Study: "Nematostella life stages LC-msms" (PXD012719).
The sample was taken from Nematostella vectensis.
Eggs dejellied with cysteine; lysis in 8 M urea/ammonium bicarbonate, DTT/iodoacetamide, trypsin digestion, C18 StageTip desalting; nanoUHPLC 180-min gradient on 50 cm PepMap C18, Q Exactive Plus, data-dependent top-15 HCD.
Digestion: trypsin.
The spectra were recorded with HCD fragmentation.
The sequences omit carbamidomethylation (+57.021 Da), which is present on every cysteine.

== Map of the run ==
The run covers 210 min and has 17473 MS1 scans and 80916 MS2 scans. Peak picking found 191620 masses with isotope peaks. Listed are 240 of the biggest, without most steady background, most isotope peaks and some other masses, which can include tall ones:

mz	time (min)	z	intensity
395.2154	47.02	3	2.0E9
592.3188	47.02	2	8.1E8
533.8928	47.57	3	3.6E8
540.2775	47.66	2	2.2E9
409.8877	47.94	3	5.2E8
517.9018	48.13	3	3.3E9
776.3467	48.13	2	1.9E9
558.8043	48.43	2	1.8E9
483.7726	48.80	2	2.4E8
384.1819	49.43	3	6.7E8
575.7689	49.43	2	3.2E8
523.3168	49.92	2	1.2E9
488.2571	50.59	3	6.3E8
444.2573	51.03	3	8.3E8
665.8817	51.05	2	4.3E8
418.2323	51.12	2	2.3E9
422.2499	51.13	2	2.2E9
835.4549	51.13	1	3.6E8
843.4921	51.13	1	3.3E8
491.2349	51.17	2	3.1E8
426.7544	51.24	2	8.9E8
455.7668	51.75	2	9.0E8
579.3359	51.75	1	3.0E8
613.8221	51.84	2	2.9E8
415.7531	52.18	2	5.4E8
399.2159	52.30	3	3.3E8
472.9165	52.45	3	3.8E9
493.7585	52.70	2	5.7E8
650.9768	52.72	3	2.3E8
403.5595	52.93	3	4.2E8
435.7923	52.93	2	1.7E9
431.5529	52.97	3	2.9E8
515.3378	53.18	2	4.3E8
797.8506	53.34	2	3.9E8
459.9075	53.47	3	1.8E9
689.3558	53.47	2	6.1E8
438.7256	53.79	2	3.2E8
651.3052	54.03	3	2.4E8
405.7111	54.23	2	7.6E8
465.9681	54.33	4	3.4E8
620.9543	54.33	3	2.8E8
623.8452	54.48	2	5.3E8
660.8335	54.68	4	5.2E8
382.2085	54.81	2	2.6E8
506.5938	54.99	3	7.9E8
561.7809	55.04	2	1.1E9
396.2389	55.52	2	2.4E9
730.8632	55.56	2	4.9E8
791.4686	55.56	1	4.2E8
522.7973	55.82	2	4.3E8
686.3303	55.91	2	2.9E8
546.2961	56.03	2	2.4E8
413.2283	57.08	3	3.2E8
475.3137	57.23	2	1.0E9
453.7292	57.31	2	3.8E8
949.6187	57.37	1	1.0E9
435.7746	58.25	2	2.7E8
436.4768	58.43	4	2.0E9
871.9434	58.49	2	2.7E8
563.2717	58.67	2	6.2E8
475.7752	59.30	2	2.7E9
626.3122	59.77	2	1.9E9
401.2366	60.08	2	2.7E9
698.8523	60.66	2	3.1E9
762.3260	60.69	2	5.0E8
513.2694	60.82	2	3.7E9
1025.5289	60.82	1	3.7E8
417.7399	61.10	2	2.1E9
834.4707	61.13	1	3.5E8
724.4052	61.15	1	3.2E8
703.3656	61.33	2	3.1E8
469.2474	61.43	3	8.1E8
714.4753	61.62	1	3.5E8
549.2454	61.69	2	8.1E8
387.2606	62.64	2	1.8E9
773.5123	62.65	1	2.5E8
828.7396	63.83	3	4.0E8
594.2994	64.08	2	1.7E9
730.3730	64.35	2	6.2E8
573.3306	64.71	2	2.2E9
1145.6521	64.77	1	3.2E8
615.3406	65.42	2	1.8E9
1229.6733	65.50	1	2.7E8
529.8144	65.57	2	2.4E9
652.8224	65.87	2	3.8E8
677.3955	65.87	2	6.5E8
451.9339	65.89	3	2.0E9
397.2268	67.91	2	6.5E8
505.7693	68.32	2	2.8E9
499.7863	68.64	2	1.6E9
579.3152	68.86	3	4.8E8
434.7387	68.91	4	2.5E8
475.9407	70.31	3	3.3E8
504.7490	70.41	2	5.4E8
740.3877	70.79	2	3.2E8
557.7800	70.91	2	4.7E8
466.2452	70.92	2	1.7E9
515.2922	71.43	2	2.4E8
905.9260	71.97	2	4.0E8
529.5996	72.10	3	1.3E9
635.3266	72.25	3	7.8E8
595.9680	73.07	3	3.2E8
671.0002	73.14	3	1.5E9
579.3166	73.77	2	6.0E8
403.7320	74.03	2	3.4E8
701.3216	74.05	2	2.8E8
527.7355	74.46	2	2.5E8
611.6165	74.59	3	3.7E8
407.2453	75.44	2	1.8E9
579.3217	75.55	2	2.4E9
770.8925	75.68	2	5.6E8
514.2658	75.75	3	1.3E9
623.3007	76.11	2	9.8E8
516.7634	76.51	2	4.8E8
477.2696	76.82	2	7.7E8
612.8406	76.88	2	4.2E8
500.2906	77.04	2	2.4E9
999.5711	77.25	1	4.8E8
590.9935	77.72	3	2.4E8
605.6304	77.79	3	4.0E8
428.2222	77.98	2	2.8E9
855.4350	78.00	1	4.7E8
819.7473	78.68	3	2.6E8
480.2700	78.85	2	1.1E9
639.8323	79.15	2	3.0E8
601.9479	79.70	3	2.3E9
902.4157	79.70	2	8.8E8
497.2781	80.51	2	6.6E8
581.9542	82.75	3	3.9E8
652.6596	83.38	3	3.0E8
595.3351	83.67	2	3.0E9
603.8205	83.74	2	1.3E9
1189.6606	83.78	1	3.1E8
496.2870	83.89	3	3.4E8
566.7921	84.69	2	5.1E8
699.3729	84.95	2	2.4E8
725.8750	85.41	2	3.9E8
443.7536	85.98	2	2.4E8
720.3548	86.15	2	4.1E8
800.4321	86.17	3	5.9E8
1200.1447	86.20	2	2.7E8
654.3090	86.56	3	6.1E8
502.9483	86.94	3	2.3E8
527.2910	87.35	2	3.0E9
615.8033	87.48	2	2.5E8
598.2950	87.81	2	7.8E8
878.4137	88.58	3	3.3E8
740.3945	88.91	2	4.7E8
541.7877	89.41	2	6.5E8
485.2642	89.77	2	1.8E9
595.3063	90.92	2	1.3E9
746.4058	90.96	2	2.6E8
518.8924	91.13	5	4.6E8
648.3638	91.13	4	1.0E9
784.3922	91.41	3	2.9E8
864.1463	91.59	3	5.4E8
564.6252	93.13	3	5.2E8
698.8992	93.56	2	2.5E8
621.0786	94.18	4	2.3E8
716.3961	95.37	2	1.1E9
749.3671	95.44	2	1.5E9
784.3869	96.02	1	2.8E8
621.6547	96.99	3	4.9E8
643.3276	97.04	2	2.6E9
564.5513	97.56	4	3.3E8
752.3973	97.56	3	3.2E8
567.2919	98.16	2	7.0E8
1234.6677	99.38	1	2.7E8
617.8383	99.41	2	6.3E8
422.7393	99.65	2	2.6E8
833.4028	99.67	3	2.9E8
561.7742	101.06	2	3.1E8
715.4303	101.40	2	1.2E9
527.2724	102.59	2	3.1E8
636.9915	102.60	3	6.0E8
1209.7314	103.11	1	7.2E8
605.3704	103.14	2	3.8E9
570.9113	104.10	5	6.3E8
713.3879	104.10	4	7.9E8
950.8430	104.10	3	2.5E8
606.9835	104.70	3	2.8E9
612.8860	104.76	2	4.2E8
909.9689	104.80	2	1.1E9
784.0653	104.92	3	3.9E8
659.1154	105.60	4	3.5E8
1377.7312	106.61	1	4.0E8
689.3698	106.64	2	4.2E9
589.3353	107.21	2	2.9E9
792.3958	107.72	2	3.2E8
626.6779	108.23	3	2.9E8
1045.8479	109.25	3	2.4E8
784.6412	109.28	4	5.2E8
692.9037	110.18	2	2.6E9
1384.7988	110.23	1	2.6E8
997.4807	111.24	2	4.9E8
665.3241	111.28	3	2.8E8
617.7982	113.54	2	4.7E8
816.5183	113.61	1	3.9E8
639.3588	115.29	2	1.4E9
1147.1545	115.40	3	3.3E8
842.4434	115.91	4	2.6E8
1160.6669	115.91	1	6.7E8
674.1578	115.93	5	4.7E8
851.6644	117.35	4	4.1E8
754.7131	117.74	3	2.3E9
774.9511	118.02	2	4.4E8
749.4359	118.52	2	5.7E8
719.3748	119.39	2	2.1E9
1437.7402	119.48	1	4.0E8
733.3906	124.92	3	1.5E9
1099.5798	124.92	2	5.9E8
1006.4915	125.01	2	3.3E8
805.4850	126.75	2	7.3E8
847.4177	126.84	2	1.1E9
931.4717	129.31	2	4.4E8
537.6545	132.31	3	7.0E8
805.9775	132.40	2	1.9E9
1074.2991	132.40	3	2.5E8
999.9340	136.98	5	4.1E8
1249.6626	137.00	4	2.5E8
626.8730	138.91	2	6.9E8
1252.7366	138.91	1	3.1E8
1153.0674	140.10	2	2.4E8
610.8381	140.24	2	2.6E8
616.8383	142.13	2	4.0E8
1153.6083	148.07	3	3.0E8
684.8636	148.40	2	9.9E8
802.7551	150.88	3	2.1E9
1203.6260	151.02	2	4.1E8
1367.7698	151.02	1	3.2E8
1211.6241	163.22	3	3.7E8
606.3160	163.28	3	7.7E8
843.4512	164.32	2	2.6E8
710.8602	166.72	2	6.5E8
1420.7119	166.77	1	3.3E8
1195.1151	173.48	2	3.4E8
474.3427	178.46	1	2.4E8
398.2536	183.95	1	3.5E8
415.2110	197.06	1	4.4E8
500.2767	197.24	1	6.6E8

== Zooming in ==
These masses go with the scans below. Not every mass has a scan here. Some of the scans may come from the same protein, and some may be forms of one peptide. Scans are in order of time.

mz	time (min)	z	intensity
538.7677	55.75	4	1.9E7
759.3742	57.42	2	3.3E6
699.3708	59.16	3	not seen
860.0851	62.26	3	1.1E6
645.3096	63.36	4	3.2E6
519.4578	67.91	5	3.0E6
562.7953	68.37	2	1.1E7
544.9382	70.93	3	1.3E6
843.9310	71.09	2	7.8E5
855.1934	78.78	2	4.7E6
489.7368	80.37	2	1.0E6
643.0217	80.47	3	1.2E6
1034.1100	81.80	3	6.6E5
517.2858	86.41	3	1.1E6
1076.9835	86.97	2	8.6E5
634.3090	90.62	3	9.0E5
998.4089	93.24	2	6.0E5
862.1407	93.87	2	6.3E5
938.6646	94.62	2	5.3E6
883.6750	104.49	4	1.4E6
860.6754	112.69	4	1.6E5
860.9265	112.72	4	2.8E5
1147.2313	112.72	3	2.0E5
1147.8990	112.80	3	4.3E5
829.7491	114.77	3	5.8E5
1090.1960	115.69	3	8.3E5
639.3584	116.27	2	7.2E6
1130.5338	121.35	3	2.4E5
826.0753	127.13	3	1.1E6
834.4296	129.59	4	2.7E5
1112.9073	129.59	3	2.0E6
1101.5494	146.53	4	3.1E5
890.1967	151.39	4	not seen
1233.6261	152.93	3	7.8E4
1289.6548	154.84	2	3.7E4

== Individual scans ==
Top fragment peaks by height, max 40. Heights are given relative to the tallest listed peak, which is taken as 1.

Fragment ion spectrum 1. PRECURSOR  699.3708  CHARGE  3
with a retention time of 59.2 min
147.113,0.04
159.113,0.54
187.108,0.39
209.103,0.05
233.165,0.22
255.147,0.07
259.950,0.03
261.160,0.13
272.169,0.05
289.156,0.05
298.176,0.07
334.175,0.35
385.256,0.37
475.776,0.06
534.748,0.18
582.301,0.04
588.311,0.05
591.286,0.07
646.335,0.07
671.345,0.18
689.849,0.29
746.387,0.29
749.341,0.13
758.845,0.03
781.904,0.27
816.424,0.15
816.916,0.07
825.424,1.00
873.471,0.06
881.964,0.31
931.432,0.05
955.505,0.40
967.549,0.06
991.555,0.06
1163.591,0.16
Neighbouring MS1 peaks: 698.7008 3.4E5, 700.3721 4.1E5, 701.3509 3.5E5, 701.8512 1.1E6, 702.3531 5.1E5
Rank 1: SVFLSALSQGDSSKRPSTTK
Estimated probability: 0.99
Protein: Uncharacterized protein (NEMVEDRAFT_v1g231967, A7RLK5)
Identified fragments: 147.113 [y1] | 159.113 [a2] | 187.108 [b2] | 233.165 [int(FL-CO)] | 261.160 [int(FL)] | 334.175 [b3] | 582.301 [y11++] | 588.311 [y17+++] | 646.335 [y12++] | 689.849 [y13++] | 746.387 [y14++] | 781.904 [y15++] | 816.424 [y16-H2O++] | 816.916 [y16-NH3++] | 825.424 [y16++] | 873.471 [y17-NH3++] | 881.964 [y17++] | 955.505 [y18++] | 991.555 [y9] | 1163.591 [y11]

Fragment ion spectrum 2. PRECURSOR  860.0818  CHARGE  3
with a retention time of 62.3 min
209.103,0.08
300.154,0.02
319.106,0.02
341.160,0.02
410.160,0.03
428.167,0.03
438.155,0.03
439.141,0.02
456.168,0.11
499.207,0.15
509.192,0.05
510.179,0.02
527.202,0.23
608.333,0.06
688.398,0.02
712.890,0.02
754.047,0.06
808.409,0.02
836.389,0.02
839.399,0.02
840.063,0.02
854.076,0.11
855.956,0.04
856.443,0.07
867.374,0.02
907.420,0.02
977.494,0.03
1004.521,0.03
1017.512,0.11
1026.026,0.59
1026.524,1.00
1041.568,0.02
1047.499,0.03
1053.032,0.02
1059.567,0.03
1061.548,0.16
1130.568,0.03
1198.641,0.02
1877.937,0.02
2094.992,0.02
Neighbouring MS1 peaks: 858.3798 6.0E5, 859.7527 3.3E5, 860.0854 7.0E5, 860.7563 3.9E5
Rank 1: CGTHAPGWMEGSHPTVAEGIVTRK
Estimated probability: 0.60
Protein: EGF-like domain-containing protein (NEMVEDRAFT_v1g197208, A7RHH9), if the peptide is right
Identified fragments: 209.103 [int(HA)] | 300.154 [int(VAE)] | 319.106 [b3] | 341.160 [int(PGW)] | 438.155 [b4-H2O] | 456.168 [b4] | 499.207 [a5] | 509.192 [b5-H2O] | 527.202 [b5] | 754.047 [y21+++] | 854.076 [precursor-H2O+++] | 856.443 [y16++] | 1017.512 [y19-H2O++] | 1026.524 [y19++] | 1053.032 [y20-H2O++] | 1130.568 [y21++]

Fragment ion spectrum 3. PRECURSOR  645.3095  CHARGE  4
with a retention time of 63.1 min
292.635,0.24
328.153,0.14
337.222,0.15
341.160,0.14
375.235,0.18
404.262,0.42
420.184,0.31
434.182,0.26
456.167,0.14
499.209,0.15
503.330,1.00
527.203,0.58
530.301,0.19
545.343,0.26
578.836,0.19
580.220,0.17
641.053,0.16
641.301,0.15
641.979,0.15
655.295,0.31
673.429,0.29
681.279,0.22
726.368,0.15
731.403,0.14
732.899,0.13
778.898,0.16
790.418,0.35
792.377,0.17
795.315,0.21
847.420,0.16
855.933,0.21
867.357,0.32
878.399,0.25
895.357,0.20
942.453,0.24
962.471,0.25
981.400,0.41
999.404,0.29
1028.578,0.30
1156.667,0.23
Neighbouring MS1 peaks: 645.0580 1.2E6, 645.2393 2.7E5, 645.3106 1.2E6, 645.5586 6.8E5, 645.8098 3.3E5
Rank 1: CGTHAPGWMDGNHPTVADGIVTRK with an M+1 precursor
Estimated probability: 0.90
Protein: a variant or close relative of UMOD/GP2/OIT3-like D8C domain-containing protein (NEMVEDRAFT_v1g200164, A7RPI2)
Identified fragments: 337.222 [y6++] | 341.160 [int(PGW)] | 404.262 [y3] | 434.182 [b8++] | 456.167 [b4] | 499.209 [a5] | 503.330 [y4] | 527.203 [b5] | 578.836 [y11++] | 673.429 [y6] | 681.279 [b7] | 732.899 [y14++] | 790.418 [y15++] | 847.420 [y16-NH3++] | 855.933 [y16++] | 867.357 [b8] | 981.400 [b19++] | 1156.667 [y11]

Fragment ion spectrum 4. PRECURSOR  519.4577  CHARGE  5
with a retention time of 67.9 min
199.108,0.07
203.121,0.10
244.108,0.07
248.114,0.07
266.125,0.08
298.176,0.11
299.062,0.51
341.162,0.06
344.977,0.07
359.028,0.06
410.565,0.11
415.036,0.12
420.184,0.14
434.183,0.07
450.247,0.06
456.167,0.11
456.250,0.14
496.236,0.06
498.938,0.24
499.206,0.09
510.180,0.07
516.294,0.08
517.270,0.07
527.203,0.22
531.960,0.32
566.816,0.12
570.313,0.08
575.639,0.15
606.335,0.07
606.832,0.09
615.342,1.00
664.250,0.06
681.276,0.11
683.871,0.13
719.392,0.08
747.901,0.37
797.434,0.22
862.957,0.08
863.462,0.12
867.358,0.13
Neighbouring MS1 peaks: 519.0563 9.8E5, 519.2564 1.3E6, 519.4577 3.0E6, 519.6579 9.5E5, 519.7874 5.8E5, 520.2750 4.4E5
Rank 1: CGTHAPGWM(+15.99)EGSHPTVAEGIVVRK with an M+1 precursor
Estimated probability: 0.55
Protein: EGF-like domain-containing protein (NEMVEDRAFT_v1g197208, A7RHH9), if the peptide is right
Identified fragments: 434.183 [b8++] | 456.167 [b4] | 499.206 [a5] | 527.203 [b5] | 681.276 [b7] | 863.462 [y16++] | 867.358 [b8]

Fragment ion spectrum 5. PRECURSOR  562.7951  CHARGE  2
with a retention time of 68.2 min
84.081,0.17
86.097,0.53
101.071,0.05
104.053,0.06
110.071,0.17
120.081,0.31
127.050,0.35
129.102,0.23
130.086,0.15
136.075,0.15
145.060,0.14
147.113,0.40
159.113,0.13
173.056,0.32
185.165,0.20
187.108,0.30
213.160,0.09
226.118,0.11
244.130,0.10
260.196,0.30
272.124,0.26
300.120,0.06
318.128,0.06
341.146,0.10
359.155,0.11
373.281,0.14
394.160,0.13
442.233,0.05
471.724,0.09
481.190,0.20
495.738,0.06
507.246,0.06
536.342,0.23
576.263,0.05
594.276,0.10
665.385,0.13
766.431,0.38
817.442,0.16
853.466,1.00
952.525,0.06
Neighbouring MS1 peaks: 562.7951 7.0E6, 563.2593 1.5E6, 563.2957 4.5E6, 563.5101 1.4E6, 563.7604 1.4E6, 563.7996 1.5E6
Rank 1: GDVSTEYIIK
Estimated probability: 0.75
Identified fragments: 84.081 [imm(K-NH3)] | 86.097 [imm(L/I)] | 129.102 [y1-H2O] | 130.086 [y1-NH3] | 136.075 [imm(Y)] | 145.060 [a2] | 147.113 [y1] | 159.113 [int(VS-CO)] | 173.056 [b2] | 187.108 [int(VS)] | 244.130 [a3] | 260.196 [y2] | 272.124 [b3] | 300.120 [int(STE-H2O)] | 318.128 [int(STE)] | 341.146 [b4-H2O] | 359.155 [b4] | 373.281 [y3] | 394.160 [int(TEY)] | 481.190 [int(STEY)] | 507.246 [int(TEYI)] | 536.342 [y4] | 665.385 [y5] | 766.431 [y6] | 853.466 [y7] | 952.525 [y8]

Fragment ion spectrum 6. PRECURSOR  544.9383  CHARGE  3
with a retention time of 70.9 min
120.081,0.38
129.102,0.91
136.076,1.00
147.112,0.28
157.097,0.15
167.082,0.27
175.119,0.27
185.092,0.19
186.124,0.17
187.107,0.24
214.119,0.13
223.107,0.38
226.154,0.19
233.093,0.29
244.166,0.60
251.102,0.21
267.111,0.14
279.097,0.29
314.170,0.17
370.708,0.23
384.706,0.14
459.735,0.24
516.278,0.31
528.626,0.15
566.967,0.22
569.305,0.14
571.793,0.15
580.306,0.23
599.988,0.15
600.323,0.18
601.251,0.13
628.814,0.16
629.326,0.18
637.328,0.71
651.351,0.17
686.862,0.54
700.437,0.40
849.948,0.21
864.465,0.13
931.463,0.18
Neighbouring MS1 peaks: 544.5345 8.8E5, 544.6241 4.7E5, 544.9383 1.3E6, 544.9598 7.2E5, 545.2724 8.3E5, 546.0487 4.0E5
Rank 1: EMVNQLVEEETRR
Estimated probability: 0.99
Protein: Pre-mRNA-splicing factor SPF27 (NEMVEDRAFT_v1g168072, A7S9N3)
Identified fragments: 175.119 [y1] | 233.093 [a2] | 459.735 [y7++] | 516.278 [y8++] | 571.793 [y9-NH3++] | 580.306 [y9++] | 628.814 [y10-NH3++] | 637.328 [y10++] | 686.862 [y11++]

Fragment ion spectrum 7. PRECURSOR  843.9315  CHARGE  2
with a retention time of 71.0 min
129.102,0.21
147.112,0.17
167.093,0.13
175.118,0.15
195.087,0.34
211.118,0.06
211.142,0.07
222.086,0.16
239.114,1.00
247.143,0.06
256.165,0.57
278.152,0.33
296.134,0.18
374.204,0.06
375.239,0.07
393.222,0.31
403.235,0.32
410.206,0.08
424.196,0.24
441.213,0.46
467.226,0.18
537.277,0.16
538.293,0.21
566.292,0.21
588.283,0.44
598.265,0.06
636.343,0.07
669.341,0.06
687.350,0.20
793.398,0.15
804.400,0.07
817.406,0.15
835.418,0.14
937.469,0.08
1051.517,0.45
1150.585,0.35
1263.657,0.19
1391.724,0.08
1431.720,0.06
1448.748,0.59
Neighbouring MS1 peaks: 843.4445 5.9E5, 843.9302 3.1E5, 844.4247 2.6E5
Rank 1: THGQLVNTNTIDAFR
Estimated probability: 0.99
Protein: Ubiquitin-like modifier-activating enzyme ATG7 (NEMVEDRAFT_v1g30771, A7RFZ1)
Identified fragments: 167.093 [int(HG-CO)] | 175.118 [y1] | 195.087 [int(HG)] | 211.118 [a2] | 239.114 [b2] | 296.134 [b3] | 393.222 [y3] | 410.206 [y7-NH3++] | 424.196 [b4] | 537.277 [b5] | 636.343 [b6] | 687.350 [y12-H2O++] | 793.398 [y14++] | 835.418 [precursor-NH3++] | 937.469 [y8] | 1051.517 [y9] | 1150.585 [y10] | 1263.657 [y11] | 1391.724 [y12] | 1431.720 [y13-NH3] | 1448.748 [y13]

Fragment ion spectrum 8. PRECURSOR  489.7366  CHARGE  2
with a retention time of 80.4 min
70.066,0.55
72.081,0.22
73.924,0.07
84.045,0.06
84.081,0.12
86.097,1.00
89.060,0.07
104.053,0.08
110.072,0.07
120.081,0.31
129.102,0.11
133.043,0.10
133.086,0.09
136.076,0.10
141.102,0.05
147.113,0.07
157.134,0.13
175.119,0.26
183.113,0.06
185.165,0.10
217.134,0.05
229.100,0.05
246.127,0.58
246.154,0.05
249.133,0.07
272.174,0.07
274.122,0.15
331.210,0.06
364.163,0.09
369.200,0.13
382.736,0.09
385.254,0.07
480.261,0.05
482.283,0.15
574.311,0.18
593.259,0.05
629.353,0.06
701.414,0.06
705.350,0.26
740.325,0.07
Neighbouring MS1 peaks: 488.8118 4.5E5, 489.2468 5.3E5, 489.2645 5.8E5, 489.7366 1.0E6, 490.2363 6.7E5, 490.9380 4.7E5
Rank 1: CLMGWGVR
Estimated probability: 0.99
Protein: Ubiquitin-like modifier-activating enzyme ATG7 (NEMVEDRAFT_v1g30771, A7RFZ1)
Identified fragments: 72.081 [imm(V)] | 86.097 [imm(L/I)] | 104.053 [imm(M)] | 133.043 [a1] | 175.119 [y1] | 246.127 [a2] | 274.122 [b2] | 331.210 [y3] | 574.311 [y5] | 705.350 [y6]

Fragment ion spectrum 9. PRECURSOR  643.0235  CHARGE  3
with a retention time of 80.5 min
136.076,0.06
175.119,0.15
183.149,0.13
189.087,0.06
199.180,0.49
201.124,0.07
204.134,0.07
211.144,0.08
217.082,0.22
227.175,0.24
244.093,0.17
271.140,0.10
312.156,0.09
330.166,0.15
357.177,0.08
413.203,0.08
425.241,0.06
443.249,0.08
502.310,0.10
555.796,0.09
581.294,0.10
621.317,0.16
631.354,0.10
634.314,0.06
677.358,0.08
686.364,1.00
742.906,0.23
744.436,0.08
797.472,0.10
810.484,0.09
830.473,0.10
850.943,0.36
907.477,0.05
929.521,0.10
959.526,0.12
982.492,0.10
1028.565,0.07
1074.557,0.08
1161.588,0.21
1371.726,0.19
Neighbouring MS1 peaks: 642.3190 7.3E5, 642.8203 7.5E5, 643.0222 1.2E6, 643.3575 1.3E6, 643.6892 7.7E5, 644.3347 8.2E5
Rank 1: ILSELPLSDSQLEAQKR
Estimated probability: 0.99
Protein: Pleiotropic regulator 1 (NEMVEDRAFT_v1g247133, A7SSI1)
Identified fragments: 175.119 [y1] | 183.149 [int(LP-CO)] | 189.087 [int(SE-CO)] | 199.180 [a2] | 201.124 [int(LS)] | 211.144 [int(LP)] | 217.082 [int(SE)] | 227.175 [b2] | 312.156 [int(LSE-H2O)] | 330.166 [int(LSE)] | 413.203 [int(PLSD)] | 425.241 [b4-H2O] | 443.249 [b4] | 502.310 [y4] | 581.294 [y10++] | 631.354 [y5] | 677.358 [y12-H2O++] | 686.364 [y12++] | 742.906 [y13++] | 744.436 [y6] | 850.943 [y15++] | 907.477 [y16++] | 959.526 [y8] | 1074.557 [y9] | 1161.588 [y10] | 1371.726 [y12]

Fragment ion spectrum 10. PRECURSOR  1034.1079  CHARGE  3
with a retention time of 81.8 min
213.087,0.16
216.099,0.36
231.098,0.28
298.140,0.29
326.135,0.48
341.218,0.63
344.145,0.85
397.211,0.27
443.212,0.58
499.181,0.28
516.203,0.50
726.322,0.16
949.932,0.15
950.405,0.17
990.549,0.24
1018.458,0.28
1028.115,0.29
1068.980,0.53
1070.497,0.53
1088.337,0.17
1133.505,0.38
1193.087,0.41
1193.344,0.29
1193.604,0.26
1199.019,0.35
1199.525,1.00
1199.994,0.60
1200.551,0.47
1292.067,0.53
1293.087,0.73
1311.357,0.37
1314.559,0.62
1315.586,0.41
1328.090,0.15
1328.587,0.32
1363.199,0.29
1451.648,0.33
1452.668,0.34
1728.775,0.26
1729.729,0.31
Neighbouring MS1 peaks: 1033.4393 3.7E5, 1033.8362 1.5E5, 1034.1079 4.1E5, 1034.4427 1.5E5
Rank 1: NTDNAWMETHAVNYHDESGNTFNQFR with an M+2 precursor
Estimated probability: 0.90
Protein: Nudix hydrolase domain-containing protein (NEMVEDRAFT_v1g136849, A7SXK7)
Identified fragments: 216.099 [b2] | 499.181 [b5-NH3] | 516.203 [b5] | 726.322 [y12++] | 949.932 [y16++] | 950.405 [b16++] | 1018.458 [y17++] | 1068.980 [y18++] | 1070.497 [y9] | 1133.505 [y19++] | 1199.019 [y20++] | 1199.525 [y10] | 1292.067 [y21++] | 1314.559 [y11] | 1451.648 [y12]

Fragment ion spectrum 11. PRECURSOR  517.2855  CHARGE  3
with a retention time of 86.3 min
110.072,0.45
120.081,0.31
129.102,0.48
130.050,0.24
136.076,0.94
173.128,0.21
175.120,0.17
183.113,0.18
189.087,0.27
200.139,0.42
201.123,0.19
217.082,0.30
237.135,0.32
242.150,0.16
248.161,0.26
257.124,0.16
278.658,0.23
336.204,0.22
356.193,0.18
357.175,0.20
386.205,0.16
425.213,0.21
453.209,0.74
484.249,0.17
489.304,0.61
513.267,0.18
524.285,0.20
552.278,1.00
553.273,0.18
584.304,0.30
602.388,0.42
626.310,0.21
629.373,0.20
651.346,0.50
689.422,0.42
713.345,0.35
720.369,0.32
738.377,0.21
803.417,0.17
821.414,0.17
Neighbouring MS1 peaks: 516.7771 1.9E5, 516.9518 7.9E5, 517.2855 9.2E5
Rank 1: NLQQVNYSIGALTK with an M+1 precursor
Estimated probability: 0.90
Protein: Uncharacterized protein (NEMVEDRAFT_v1g93924, A7RUG0)
Identified fragments: 129.102 [y1-H2O] | 136.076 [imm(Y)] | 200.139 [a2] | 242.150 [int(IGA)] | 248.161 [y2] | 356.193 [b3] | 484.249 [b4] | 489.304 [y5] | 602.388 [y6] | 689.422 [y7]

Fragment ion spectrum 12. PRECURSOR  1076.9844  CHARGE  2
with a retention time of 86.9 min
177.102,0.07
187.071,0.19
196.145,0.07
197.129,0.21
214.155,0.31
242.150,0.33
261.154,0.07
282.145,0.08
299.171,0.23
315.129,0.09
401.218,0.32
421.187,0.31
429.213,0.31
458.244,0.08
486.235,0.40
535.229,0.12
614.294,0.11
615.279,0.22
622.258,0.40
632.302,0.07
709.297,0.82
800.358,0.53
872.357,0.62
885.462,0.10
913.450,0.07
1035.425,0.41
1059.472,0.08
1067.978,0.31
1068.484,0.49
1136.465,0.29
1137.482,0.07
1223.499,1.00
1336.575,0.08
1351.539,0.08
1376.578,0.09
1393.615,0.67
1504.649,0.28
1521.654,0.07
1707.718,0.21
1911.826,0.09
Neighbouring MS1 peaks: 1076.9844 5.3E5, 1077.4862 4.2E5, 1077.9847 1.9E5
Rank 1: QLGFGEQGISTYYSSNCNK
Estimated probability: 0.99
Protein: Dipeptidyl peptidase 3 (dpp3, A7RZW4)
Identified fragments: 187.071 [int(GE)] | 214.155 [a2] | 242.150 [b2] | 261.154 [y2] | 282.145 [b3-NH3] | 299.171 [b3] | 315.129 [int(GEQ)] | 421.187 [y3] | 429.213 [b4-NH3] | 486.235 [b5-NH3] | 535.229 [y4] | 614.294 [b6-H2O] | 615.279 [b6-NH3] | 622.258 [y5] | 632.302 [b6] | 709.297 [y6] | 800.358 [b8-NH3] | 872.357 [y7] | 913.450 [b9-NH3] | 1035.425 [y8] | 1067.978 [precursor-H2O++] | 1068.484 [precursor-NH3++] | 1136.465 [y9] | 1223.499 [y10] | 1336.575 [y11] | 1376.578 [y12-NH3] | 1393.615 [y12] | 1504.649 [y13-NH3] | 1521.654 [y13] | 1707.718 [y15] | 1911.826 [y17]

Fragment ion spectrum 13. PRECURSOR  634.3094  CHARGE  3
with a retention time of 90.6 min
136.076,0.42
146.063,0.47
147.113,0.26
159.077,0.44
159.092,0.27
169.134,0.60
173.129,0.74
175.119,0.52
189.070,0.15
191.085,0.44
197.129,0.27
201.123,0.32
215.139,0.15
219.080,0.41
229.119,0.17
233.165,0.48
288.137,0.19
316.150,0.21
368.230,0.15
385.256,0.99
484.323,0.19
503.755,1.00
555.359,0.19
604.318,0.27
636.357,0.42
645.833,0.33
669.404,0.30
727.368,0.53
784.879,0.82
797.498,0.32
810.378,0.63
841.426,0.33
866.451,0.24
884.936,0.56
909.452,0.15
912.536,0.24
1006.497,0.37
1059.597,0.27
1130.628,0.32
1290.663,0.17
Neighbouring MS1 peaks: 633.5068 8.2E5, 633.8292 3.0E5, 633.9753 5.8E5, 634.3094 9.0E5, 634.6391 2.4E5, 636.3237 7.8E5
Rank 1: MSIDYCAFDKNAVPLR with an M+1 precursor
Estimated probability: 0.99
Protein: Ubiquitin-like modifier-activating enzyme ATG7 (NEMVEDRAFT_v1g30771, A7RFZ1)
Identified fragments: 136.076 [imm(Y)] | 169.134 [int(VP-CO)] | 173.129 [int(SI-CO)] | 175.119 [y1] | 191.085 [a2] | 197.129 [int(VP)] | 201.123 [int(SI)] | 219.080 [b2] | 229.119 [int(ID)] | 316.150 [int(SID)] | 368.230 [y3-NH3] | 385.256 [y3] | 484.323 [y4] | 555.359 [y5] | 645.833 [y11++] | 669.404 [y6] | 727.368 [y12++] | 784.879 [y13++] | 797.498 [y7] | 841.426 [y14++] | 884.936 [y15++] | 1059.597 [y9] | 1130.628 [y10] | 1290.663 [y11]

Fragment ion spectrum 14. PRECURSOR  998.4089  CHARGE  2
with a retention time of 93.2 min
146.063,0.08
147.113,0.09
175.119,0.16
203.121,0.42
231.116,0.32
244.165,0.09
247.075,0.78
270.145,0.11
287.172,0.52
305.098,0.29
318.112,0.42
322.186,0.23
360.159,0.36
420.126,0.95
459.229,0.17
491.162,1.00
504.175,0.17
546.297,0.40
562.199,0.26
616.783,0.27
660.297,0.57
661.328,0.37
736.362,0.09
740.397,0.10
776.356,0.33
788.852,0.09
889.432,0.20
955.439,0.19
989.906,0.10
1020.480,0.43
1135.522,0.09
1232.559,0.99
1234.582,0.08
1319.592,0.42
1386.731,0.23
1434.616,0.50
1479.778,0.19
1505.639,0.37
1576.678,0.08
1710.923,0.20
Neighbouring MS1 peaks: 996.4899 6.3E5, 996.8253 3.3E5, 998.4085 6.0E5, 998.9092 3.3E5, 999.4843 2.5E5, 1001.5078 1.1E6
Rank 1: unassigned

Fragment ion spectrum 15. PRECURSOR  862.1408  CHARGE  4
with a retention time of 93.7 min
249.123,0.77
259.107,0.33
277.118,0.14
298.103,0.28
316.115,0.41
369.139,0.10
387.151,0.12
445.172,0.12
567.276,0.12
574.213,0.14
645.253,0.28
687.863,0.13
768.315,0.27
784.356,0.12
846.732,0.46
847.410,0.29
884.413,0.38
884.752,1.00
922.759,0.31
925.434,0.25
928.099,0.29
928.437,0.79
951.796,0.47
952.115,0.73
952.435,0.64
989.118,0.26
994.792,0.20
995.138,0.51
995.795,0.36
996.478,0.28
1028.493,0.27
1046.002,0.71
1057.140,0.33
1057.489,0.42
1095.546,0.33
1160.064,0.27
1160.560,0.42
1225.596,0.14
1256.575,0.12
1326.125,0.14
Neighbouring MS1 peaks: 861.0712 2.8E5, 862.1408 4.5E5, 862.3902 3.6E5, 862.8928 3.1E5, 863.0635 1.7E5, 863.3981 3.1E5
Rank 1: EFGEEAMNSMEVSQEEKDKLHAQLTECFK with an M+1 precursor
Estimated probability: 0.90
Protein: Nudix hydrolase domain-containing protein (NEMVEDRAFT_v1g136849, A7SXK7)
Identified fragments: 249.123 [a2] | 259.107 [b2-H2O] | 277.118 [b2] | 298.103 [int(GEE-H2O)] | 316.115 [int(GEE)] | 369.139 [int(QEE-H2O)] | 387.151 [int(QEE)] | 445.172 [b4-H2O] | 567.276 [y9++] | 574.213 [b5-H2O] | 645.253 [b6-H2O] | 687.863 [y11++] | 884.413 [y22+++] | 884.752 [y22+++ M+1] | 925.434 [y7] | 928.099 [y23+++] | 928.437 [y23+++ M+1] | 951.796 [y24+++] | 994.792 [y25+++] | 996.478 [y8] | 1046.002 [y17++] | 1095.546 [y18++] | 1160.064 [y19++] | 1160.560 [y19++ M+1] | 1225.596 [y20++] | 1326.125 [y22++]

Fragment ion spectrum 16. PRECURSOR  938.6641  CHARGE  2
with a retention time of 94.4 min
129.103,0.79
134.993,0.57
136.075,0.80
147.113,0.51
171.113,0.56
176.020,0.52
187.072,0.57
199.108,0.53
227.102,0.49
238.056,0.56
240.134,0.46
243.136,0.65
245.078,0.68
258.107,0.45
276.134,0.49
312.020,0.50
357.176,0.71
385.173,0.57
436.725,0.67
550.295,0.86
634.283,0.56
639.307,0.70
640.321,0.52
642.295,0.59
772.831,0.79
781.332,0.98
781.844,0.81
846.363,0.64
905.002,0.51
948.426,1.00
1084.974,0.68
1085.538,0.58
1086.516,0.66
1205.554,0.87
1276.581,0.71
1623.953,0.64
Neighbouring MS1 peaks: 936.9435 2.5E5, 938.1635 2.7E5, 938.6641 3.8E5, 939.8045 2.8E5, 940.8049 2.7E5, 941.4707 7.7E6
Rank 1: no confident match

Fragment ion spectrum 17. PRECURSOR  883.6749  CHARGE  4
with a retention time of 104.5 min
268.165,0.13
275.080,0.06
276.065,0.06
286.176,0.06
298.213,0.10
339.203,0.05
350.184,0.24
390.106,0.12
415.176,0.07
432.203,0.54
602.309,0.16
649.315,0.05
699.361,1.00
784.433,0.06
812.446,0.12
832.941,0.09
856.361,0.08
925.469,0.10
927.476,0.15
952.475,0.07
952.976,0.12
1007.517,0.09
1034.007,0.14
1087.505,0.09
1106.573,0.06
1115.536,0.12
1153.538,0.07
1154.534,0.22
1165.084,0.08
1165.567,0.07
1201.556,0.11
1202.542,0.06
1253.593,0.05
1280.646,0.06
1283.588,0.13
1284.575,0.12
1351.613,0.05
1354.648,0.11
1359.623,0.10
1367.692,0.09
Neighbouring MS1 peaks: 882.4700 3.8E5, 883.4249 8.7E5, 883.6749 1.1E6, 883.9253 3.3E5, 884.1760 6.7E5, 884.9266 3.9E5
Rank 1: KLDEYYLNDEPKPLQGYYVNCDLPGLPCR with an M+2 precursor
Estimated probability: 0.95
Protein: Ubiquitin-like modifier-activating enzyme ATG7 (NEMVEDRAFT_v1g30771, A7RFZ1)
Identified fragments: 268.165 [int(LPG)] | 275.080 [int(NC)] | 276.065 [int(CD)] | 339.203 [b3-H2O] | 350.184 [y6++] | 390.106 [int(NCD)] | 415.176 [y3-NH3] | 432.203 [y3] | 602.309 [y5] | 649.315 [b5] | 699.361 [y6] | 812.446 [y7] | 925.469 [b7] | 927.476 [y8] | 952.475 [b16++] | 952.976 [b16++ M+1] | 1034.007 [b17++] | 1087.505 [y9] | 1115.536 [b18++] | 1154.534 [b9] | 1165.084 [b19++] | 1201.556 [y10] | 1283.588 [b10] | 1359.623 [b22++]

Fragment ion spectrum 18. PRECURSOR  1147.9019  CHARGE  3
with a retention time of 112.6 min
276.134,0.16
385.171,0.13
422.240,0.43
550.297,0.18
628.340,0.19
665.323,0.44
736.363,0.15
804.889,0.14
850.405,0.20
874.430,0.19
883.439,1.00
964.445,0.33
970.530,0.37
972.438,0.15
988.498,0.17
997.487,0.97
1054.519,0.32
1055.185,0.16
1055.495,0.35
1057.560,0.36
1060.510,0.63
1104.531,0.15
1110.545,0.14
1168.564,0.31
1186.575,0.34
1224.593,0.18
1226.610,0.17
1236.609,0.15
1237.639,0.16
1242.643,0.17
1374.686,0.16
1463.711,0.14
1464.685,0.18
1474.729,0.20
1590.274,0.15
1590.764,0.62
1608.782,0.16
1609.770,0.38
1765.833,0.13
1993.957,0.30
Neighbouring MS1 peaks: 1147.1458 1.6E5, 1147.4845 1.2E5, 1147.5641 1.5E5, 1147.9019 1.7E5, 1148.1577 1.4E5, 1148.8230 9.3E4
Rank 1: IFPGVNSSGEMLTIPMPGHTMGQSPEAIASVQR with an M+2 precursor
Estimated probability: 0.90
Protein: Ubiquitin-like modifier-activating enzyme ATG7 (NEMVEDRAFT_v1g30771, A7RFZ1)
Identified fragments: 385.171 [int(SPEA)] | 628.340 [b6] | 874.430 [y17-H2O++] | 883.439 [y17++] | 970.530 [y9] | 997.487 [y19++] | 1057.560 [y10] | 1060.510 [y31+++] | 1104.531 [y21++] | 1226.610 [y23++] | 1242.643 [y12] | 1463.711 [y28++] | 1474.729 [y14] | 1590.274 [y31++] | 1590.764 [y31++ M+1] | 1765.833 [y17] | 1993.957 [y19]

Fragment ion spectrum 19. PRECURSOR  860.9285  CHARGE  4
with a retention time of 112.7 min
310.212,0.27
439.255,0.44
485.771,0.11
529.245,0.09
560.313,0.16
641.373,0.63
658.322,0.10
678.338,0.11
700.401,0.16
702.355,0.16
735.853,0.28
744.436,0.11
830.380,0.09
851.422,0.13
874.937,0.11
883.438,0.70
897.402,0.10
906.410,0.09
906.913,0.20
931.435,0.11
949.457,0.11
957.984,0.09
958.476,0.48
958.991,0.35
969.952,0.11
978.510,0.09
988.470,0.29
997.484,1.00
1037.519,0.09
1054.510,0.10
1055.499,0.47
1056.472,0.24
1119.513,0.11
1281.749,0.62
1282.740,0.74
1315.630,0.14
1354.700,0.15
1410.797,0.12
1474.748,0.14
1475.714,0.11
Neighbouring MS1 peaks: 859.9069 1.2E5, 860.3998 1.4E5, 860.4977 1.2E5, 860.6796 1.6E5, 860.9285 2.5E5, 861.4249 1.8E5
Rank 1: IFPGVNSSGEMLTIPMPGHTMGQSPEAIASVQR with an M+1 precursor
Estimated probability: 0.90
Protein: Ubiquitin-like modifier-activating enzyme ATG7 (NEMVEDRAFT_v1g30771, A7RFZ1)
Identified fragments: 485.771 [y9++] | 560.313 [y5] | 678.338 [y13-H2O++] | 744.436 [y7] | 883.438 [y17++] | 988.470 [b10] | 997.484 [y19++] | 1119.513 [b11] | 1315.630 [b13-H2O] | 1474.748 [y14]

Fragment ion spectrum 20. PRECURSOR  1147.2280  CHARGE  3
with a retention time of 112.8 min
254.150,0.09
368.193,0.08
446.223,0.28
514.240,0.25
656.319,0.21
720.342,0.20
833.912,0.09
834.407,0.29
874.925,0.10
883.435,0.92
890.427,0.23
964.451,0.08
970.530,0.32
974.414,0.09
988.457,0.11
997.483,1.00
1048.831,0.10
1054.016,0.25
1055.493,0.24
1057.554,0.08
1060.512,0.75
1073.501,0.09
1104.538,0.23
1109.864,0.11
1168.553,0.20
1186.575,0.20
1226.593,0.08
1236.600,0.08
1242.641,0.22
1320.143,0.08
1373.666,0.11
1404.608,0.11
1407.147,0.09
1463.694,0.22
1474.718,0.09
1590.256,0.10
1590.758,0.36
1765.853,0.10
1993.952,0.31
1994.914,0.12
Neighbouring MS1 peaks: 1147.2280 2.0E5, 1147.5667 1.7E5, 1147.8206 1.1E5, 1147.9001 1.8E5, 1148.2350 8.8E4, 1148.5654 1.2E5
Rank 1: IFPGVNSSGEMLTIPMPGHTMGQSPEAIASVQR
Estimated probability: 0.90
Protein: Ubiquitin-like modifier-activating enzyme ATG7 (NEMVEDRAFT_v1g30771, A7RFZ1)
Identified fragments: 254.150 [int(PGV)] | 368.193 [int(PGVN)] | 874.925 [y17-NH3++] | 883.435 [y17++] | 970.530 [y9] | 988.457 [b10] | 997.483 [y19++] | 1054.016 [y20++] | 1057.554 [y10] | 1060.512 [y31+++] | 1104.538 [y21++] | 1226.593 [y23++] | 1242.641 [y12] | 1373.666 [y13] | 1463.694 [y28++] | 1474.718 [y14] | 1590.256 [y31++] | 1590.758 [y31++ M+1] | 1765.853 [y17] | 1993.952 [y19]

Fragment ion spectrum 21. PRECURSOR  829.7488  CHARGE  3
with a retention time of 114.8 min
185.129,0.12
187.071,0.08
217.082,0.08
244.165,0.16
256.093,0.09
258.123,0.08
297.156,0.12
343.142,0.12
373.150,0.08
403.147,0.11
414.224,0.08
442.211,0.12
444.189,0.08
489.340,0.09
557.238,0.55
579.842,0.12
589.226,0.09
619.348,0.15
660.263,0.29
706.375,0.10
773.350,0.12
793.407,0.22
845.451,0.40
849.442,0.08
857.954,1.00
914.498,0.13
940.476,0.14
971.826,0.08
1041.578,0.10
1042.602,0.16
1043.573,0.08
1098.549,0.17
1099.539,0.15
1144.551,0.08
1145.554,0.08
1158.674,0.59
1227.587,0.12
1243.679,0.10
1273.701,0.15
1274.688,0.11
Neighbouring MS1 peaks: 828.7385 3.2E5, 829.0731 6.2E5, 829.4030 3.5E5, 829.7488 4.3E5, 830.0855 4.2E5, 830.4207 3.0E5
Rank 1: DTGEWAIPGGMVDPGDTVSITLKK
Estimated probability: 0.90
Protein: Nudix hydrolase domain-containing protein (NEMVEDRAFT_v1g136849, A7SXK7)
Identified fragments: 185.129 [int(AI)] | 187.071 [int(GE)] | 217.082 [b2] | 256.093 [b3-H2O] | 258.123 [int(WA)] | 343.142 [int(PGGM)] | 373.150 [int(GEW)] | 403.147 [b4] | 442.211 [int(PGGMV)] | 444.189 [int(GEWA)] | 489.340 [y4] | 557.238 [int(PGGMVD)] | 579.842 [y11++] | 589.226 [b5] | 660.263 [b6] | 773.350 [b7] | 849.442 [y17-NH3++] | 857.954 [y17++] | 914.498 [y18++] | 1158.674 [y11] | 1273.701 [y12]

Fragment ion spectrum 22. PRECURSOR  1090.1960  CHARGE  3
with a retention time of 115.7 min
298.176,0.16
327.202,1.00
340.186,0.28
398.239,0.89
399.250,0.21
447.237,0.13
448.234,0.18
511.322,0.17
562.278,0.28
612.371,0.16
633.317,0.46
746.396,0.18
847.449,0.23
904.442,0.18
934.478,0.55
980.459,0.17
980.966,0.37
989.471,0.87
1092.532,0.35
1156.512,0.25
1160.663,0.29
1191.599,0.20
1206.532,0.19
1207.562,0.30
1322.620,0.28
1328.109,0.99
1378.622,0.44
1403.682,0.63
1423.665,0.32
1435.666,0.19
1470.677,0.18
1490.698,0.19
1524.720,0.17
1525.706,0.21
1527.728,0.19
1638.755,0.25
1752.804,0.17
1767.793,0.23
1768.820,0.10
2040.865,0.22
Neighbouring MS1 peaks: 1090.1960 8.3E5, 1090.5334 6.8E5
Rank 1: unassigned
Part of the spectrum fits: SLPIENTTDCLSTLANLCR (2+, m/z 1089.53): 298.176 [b3] | 448.234 [y3] | 562.278 [y4] | 633.317 [y5] | 746.396 [y6] | 847.449 [y7] | 934.478 [y8] | 1322.620 [y11] | 1423.665 [y12] | 1524.720 [y13] | 1638.755 [y14] | 1767.793 [y15]

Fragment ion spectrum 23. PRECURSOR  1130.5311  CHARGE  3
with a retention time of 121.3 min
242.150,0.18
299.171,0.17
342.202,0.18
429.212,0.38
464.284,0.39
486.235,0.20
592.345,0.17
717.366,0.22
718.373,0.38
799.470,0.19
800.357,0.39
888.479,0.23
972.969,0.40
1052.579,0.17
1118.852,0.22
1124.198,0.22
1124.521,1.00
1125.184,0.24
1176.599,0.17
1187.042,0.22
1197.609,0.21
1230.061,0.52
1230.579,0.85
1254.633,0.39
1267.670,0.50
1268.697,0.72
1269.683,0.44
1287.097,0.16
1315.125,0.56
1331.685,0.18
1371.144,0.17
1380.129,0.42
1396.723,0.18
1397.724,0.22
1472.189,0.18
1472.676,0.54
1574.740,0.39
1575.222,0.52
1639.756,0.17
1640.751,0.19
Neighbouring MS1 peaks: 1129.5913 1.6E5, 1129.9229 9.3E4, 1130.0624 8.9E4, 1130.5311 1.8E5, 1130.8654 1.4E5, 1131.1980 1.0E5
Rank 1: QLGFGEQGISTYYSSNCNKSDAEFIQGFLK with an M+1 precursor
Estimated probability: 0.90
Protein: Dipeptidyl peptidase 3 (dpp3, A7RZW4)
Identified fragments: 242.150 [b2] | 299.171 [b3] | 429.212 [b4-NH3] | 464.284 [y4] | 486.235 [b5-NH3] | 592.345 [y5] | 800.357 [b8-NH3] | 972.969 [y17++] | 1052.579 [y9] | 1124.198 [precursor-H2O+++] | 1124.521 [precursor-NH3+++] | 1230.061 [y21++] | 1254.633 [y11] | 1315.125 [y23++] | 1472.189 [y26++] | 1639.756 [y14-NH3] | 1640.751 [y14-NH3 M+1]

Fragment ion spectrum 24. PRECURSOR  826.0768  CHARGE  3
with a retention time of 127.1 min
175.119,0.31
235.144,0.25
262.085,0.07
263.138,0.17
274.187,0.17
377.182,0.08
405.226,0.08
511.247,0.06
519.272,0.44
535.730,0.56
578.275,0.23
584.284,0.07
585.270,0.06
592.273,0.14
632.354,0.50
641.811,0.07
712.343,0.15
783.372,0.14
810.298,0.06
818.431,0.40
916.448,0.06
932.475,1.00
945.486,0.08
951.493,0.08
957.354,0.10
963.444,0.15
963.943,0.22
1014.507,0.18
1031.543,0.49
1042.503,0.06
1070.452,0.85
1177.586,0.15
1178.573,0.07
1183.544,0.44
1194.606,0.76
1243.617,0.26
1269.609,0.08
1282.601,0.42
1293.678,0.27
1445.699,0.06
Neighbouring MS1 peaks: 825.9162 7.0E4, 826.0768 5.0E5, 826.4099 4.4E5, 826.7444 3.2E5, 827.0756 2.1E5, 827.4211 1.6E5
Rank 1: IFGHEGAAGDDIVYVNWLNMVR
Estimated probability: 0.99
Protein: Dipeptidyl peptidase 3 (dpp3, A7RZW4)
Identified fragments: 175.119 [y1] | 235.144 [int(VY-CO)] | 263.138 [int(VY)] | 274.187 [y2] | 377.182 [int(YVN)] | 405.226 [y3] | 519.272 [y4] | 535.730 [b11++] | 584.284 [b5] | 592.273 [b12++] | 632.354 [y5] | 641.811 [b13++] | 712.343 [b7] | 783.372 [b8] | 818.431 [y6] | 932.475 [y7] | 1014.507 [y8-NH3] | 1031.543 [y8] | 1070.452 [b11] | 1177.586 [y9-NH3] | 1183.544 [b12] | 1194.606 [y9] | 1282.601 [b13] | 1293.678 [y10]

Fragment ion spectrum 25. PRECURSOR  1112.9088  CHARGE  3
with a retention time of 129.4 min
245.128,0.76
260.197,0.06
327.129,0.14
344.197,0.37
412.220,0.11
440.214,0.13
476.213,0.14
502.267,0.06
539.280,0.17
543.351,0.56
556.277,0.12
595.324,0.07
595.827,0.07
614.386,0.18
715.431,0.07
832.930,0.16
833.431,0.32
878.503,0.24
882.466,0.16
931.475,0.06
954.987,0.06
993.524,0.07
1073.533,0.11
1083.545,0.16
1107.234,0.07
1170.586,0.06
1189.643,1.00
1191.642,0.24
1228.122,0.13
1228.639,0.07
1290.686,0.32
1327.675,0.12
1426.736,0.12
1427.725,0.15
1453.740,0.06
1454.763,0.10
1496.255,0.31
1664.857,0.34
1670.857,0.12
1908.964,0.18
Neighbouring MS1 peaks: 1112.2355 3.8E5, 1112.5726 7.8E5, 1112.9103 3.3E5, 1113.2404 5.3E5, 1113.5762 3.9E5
Rank 1: FPVPDNLVTWKEPFPNYTPVDYTAPSVLK with an M+2 precursor
Estimated probability: 0.99
Protein: Nudix hydrolase domain-containing protein (NEMVEDRAFT_v1g136849, A7SXK7)
Identified fragments: 245.128 [b2] | 260.197 [y2] | 327.129 [int(PDN)] | 344.197 [b3] | 440.214 [int(PDNL)] | 476.213 [int(PNYT)] | 502.267 [int(KEPF)] | 539.280 [int(PDNLV)] | 543.351 [y5] | 556.277 [b5] | 595.324 [y11++] | 595.827 [y11++ M+1] | 614.386 [y6] | 715.431 [y7] | 832.930 [y15++] | 833.431 [y15++ M+1] | 878.503 [y8] | 882.466 [b8] | 954.987 [y17++] | 993.524 [y9] | 1073.533 [b18++] | 1083.545 [y19++] | 1189.643 [y11] | 1290.686 [y12] | 1426.736 [b12] | 1453.740 [y13] | 1496.255 [y26++] | 1664.857 [y15] | 1670.857 [b14] | 1908.964 [y17]

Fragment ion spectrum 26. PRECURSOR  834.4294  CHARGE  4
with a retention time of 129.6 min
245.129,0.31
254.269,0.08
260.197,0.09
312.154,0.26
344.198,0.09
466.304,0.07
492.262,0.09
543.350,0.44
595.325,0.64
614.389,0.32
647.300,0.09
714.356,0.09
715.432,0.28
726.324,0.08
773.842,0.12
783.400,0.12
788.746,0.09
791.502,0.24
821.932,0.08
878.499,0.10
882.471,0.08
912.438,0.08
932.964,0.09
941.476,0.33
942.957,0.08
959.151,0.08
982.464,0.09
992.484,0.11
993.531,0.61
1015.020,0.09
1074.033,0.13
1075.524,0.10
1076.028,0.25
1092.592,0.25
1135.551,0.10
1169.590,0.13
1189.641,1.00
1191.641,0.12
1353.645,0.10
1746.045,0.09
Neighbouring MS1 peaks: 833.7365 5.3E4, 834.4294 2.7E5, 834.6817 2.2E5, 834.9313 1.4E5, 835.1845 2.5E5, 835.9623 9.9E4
Rank 1: FPVPDNLVTWKEPFPNYTPVDYTAPSVLK
Estimated probability: 0.99
Protein: Nudix hydrolase domain-containing protein (NEMVEDRAFT_v1g136849, A7SXK7)
Identified fragments: 245.129 [b2] | 260.197 [y2] | 312.154 [int(VPD)] | 344.198 [b3] | 543.350 [y5] | 595.325 [y11++] | 614.389 [y6] | 647.300 [int(PVDYTA)] | 715.432 [y7] | 783.400 [b7] | 878.499 [y8] | 882.471 [b8] | 932.964 [b16-NH3++] | 941.476 [b16++] | 993.531 [y9] | 1092.592 [y10] | 1169.590 [b10] | 1189.641 [y11]

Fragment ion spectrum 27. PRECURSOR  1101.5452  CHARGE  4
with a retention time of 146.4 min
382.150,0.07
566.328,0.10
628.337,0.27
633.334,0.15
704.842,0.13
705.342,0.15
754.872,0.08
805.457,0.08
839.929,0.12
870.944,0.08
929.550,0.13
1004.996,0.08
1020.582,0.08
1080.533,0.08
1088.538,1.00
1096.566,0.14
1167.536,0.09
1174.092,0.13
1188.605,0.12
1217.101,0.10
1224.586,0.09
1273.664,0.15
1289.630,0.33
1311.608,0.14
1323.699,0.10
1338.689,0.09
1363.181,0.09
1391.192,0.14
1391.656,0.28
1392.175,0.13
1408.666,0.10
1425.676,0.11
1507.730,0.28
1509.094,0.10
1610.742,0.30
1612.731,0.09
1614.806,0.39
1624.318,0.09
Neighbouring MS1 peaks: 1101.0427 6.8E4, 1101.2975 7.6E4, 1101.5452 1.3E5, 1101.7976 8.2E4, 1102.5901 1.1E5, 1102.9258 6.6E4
Rank 1: DTFLRPDFTSLDVLGFGSSGIPAGINIPNYDEIRQDEGFK with an M+2 precursor
Estimated probability: 0.55
Protein: Dipeptidyl peptidase 3 (dpp3, A7RZW4), if the peptide is right
Identified fragments: 566.328 [int(PAGINI)] | 633.334 [b5] | 704.842 [b12++] | 705.342 [b12++ M+1] | 1088.538 [y19++] | 1096.566 [precursor-H2O++++] | 1188.605 [b23-H2O++] | 1217.101 [y22++] | 1224.586 [y34+++] | 1273.664 [b25-H2O++] | 1391.192 [y26++] | 1391.656 [b12-NH3] | 1408.666 [b12] | 1507.730 [b13] | 1610.742 [y13]

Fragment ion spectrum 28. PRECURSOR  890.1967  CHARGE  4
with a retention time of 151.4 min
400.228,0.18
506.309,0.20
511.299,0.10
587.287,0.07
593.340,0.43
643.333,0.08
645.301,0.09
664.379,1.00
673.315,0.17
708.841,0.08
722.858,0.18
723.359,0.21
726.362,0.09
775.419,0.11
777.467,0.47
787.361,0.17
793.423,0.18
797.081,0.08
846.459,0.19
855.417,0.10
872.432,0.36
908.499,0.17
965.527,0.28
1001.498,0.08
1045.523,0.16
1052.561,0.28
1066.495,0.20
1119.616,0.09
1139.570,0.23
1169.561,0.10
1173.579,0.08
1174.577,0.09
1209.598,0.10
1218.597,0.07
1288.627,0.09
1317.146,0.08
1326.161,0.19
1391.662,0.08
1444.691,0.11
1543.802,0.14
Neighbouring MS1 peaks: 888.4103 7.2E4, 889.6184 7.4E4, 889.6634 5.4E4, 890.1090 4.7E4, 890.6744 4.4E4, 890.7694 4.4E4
Rank 1: MFVQSHTTIQDGVVSLKEFEASASGMIASFIAR
Estimated probability: 0.90
Protein: Dipeptidyl peptidase 3 (dpp3, A7RZW4)
Identified fragments: 506.309 [y4] | 587.287 [b10++] | 593.340 [y5] | 643.333 [y18+++] | 664.379 [y6] | 673.315 [b12++] | 722.858 [b13++] | 723.359 [b13++ M+1] | 777.467 [y7] | 872.432 [b16++] | 908.499 [y8] | 965.527 [y9] | 1045.523 [b9] | 1052.561 [y10] | 1173.579 [b10] | 1174.577 [b21++] | 1209.598 [b22-NH3++] | 1288.627 [b24-NH3++] | 1317.146 [b25-NH3++] | 1444.691 [b13]

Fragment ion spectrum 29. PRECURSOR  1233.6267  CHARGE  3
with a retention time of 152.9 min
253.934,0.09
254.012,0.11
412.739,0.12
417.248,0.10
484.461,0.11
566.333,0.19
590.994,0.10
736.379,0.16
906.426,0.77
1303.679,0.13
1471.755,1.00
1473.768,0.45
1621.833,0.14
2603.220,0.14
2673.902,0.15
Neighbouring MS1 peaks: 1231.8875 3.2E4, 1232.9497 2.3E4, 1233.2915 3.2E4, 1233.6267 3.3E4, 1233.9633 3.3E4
Rank 1: DTFLRPDFTSLDVLGFGSSGIPAGINIPNYDEIR with an M+2 precursor
Estimated probability: 0.60
Protein: Dipeptidyl peptidase 3 (dpp3, A7RZW4), if the peptide is right
Identified fragments: 417.248 [y3] | 566.333 [int(PAGINI)] | 736.379 [y13++] | 906.426 [y7] | 1303.679 [y11] | 1471.755 [y13]

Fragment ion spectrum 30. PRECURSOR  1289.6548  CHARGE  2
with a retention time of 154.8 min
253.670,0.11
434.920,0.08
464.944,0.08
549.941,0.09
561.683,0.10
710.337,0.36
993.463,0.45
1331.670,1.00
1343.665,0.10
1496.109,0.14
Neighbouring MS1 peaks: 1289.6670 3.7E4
Rank 1: FADLVSSAETLLPQLPWPSSYEK
Estimated probability: 0.60
Protein: Dipeptidyl peptidase 3 (dpp3, A7RZW4), if the peptide is right
Identified fragments: 710.337 [y6] | 993.463 [y8] | 1331.670 [y11]

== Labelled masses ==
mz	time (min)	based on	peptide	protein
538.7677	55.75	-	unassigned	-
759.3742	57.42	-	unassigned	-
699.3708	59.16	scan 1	SVFLSALSQGDSSKRPSTTK	Uncharacterized protein (A7RLK5)
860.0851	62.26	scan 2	CGTHAPGWMEGSHPTVAEGIVTRK (uncertain)	EGF-like domain-containing protein (A7RHH9), if the peptide is right
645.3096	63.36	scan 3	CGTHAPGWMDGNHPTVADGIVTRK with an M+1 precursor	a variant or close relative of UMOD/GP2/OIT3-like D8C domain-containing protein (A7RPI2)
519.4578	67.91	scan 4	CGTHAPGWM(+15.99)EGSHPTVAEGIVVRK with an M+1 precursor (uncertain)	EGF-like domain-containing protein (A7RHH9), if the peptide is right
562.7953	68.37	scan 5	GDVSTEYIIK (uncertain)	-
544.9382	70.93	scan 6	EMVNQLVEEETRR	Pre-mRNA-splicing factor SPF27 (A7S9N3)
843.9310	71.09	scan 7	THGQLVNTNTIDAFR	Ubiquitin-like modifier-activating enzyme ATG7 (A7RFZ1)
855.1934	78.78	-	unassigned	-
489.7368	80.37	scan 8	CLMGWGVR	Ubiquitin-like modifier-activating enzyme ATG7 (A7RFZ1)
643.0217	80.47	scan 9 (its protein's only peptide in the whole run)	ILSELPLSDSQLEAQKR	Pleiotropic regulator 1 (A7SSI1) (rests on one peptide)
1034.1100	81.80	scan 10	NTDNAWMETHAVNYHDESGNTFNQFR with an M+2 precursor	Nudix hydrolase domain-containing protein (A7SXK7)
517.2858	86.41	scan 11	NLQQVNYSIGALTK with an M+1 precursor	Uncharacterized protein (A7RUG0)
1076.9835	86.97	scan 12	QLGFGEQGISTYYSSNCNK	dpp3
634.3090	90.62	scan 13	MSIDYCAFDKNAVPLR with an M+1 precursor	Ubiquitin-like modifier-activating enzyme ATG7 (A7RFZ1)
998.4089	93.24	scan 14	unassigned	-
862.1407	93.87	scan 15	EFGEEAMNSMEVSQEEKDKLHAQLTECFK with an M+1 precursor	Nudix hydrolase domain-containing protein (A7SXK7)
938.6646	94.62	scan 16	unassigned	-
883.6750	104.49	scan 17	KLDEYYLNDEPKPLQGYYVNCDLPGLPCR with an M+2 precursor	Ubiquitin-like modifier-activating enzyme ATG7 (A7RFZ1)
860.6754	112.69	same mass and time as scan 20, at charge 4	IFPGVNSSGEMLTIPMPGHTMGQSPEAIASVQR	Ubiquitin-like modifier-activating enzyme ATG7 (A7RFZ1)
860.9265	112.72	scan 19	IFPGVNSSGEMLTIPMPGHTMGQSPEAIASVQR with an M+1 precursor	Ubiquitin-like modifier-activating enzyme ATG7 (A7RFZ1)
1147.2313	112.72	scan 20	IFPGVNSSGEMLTIPMPGHTMGQSPEAIASVQR	Ubiquitin-like modifier-activating enzyme ATG7 (A7RFZ1)
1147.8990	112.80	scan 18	IFPGVNSSGEMLTIPMPGHTMGQSPEAIASVQR with an M+2 precursor	Ubiquitin-like modifier-activating enzyme ATG7 (A7RFZ1)
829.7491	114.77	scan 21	DTGEWAIPGGMVDPGDTVSITLKK	Nudix hydrolase domain-containing protein (A7SXK7)
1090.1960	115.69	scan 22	unassigned	-
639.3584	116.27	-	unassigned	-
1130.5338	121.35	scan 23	QLGFGEQGISTYYSSNCNKSDAEFIQGFLK with an M+1 precursor	dpp3
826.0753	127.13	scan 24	IFGHEGAAGDDIVYVNWLNMVR	dpp3
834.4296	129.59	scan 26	FPVPDNLVTWKEPFPNYTPVDYTAPSVLK	Nudix hydrolase domain-containing protein (A7SXK7)
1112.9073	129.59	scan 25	FPVPDNLVTWKEPFPNYTPVDYTAPSVLK with an M+2 precursor	Nudix hydrolase domain-containing protein (A7SXK7)
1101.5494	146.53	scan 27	DTFLRPDFTSLDVLGFGSSGIPAGINIPNYDEIRQDEGFK with an M+2 precursor (uncertain)	dpp3, if the peptide is right
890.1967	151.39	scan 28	MFVQSHTTIQDGVVSLKEFEASASGMIASFIAR	dpp3
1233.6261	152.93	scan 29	DTFLRPDFTSLDVLGFGSSGIPAGINIPNYDEIR with an M+2 precursor (uncertain)	dpp3, if the peptide is right
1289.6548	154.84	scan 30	FADLVSSAETLLPQLPWPSSYEK (uncertain)	dpp3, if the peptide is right

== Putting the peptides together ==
- Scans 7, 8, 13, 17, 18, 19 and 20: 5 peptides of Ubiquitin-like modifier-activating enzyme ATG7 (NEMVEDRAFT_v1g30771, A7RFZ1). These scans cover residues 35-79, 83-97, 374-381 and 425-457 of its 667 residues.
- Scans 10, 15, 21, 25 and 26: 4 peptides of Nudix hydrolase domain-containing protein (NEMVEDRAFT_v1g136849, A7SXK7). These scans cover residues 19-47, 149-201 and 216-241 of its 281 residues.
- Scans 12, 23, 24 and 28: 4 peptides of Dipeptidyl peptidase 3 (dpp3, A7RZW4). These scans cover residues 167-196, 536-557 and 676-708 of its 729 residues. Scans 27, 29 and 30 may belong here too.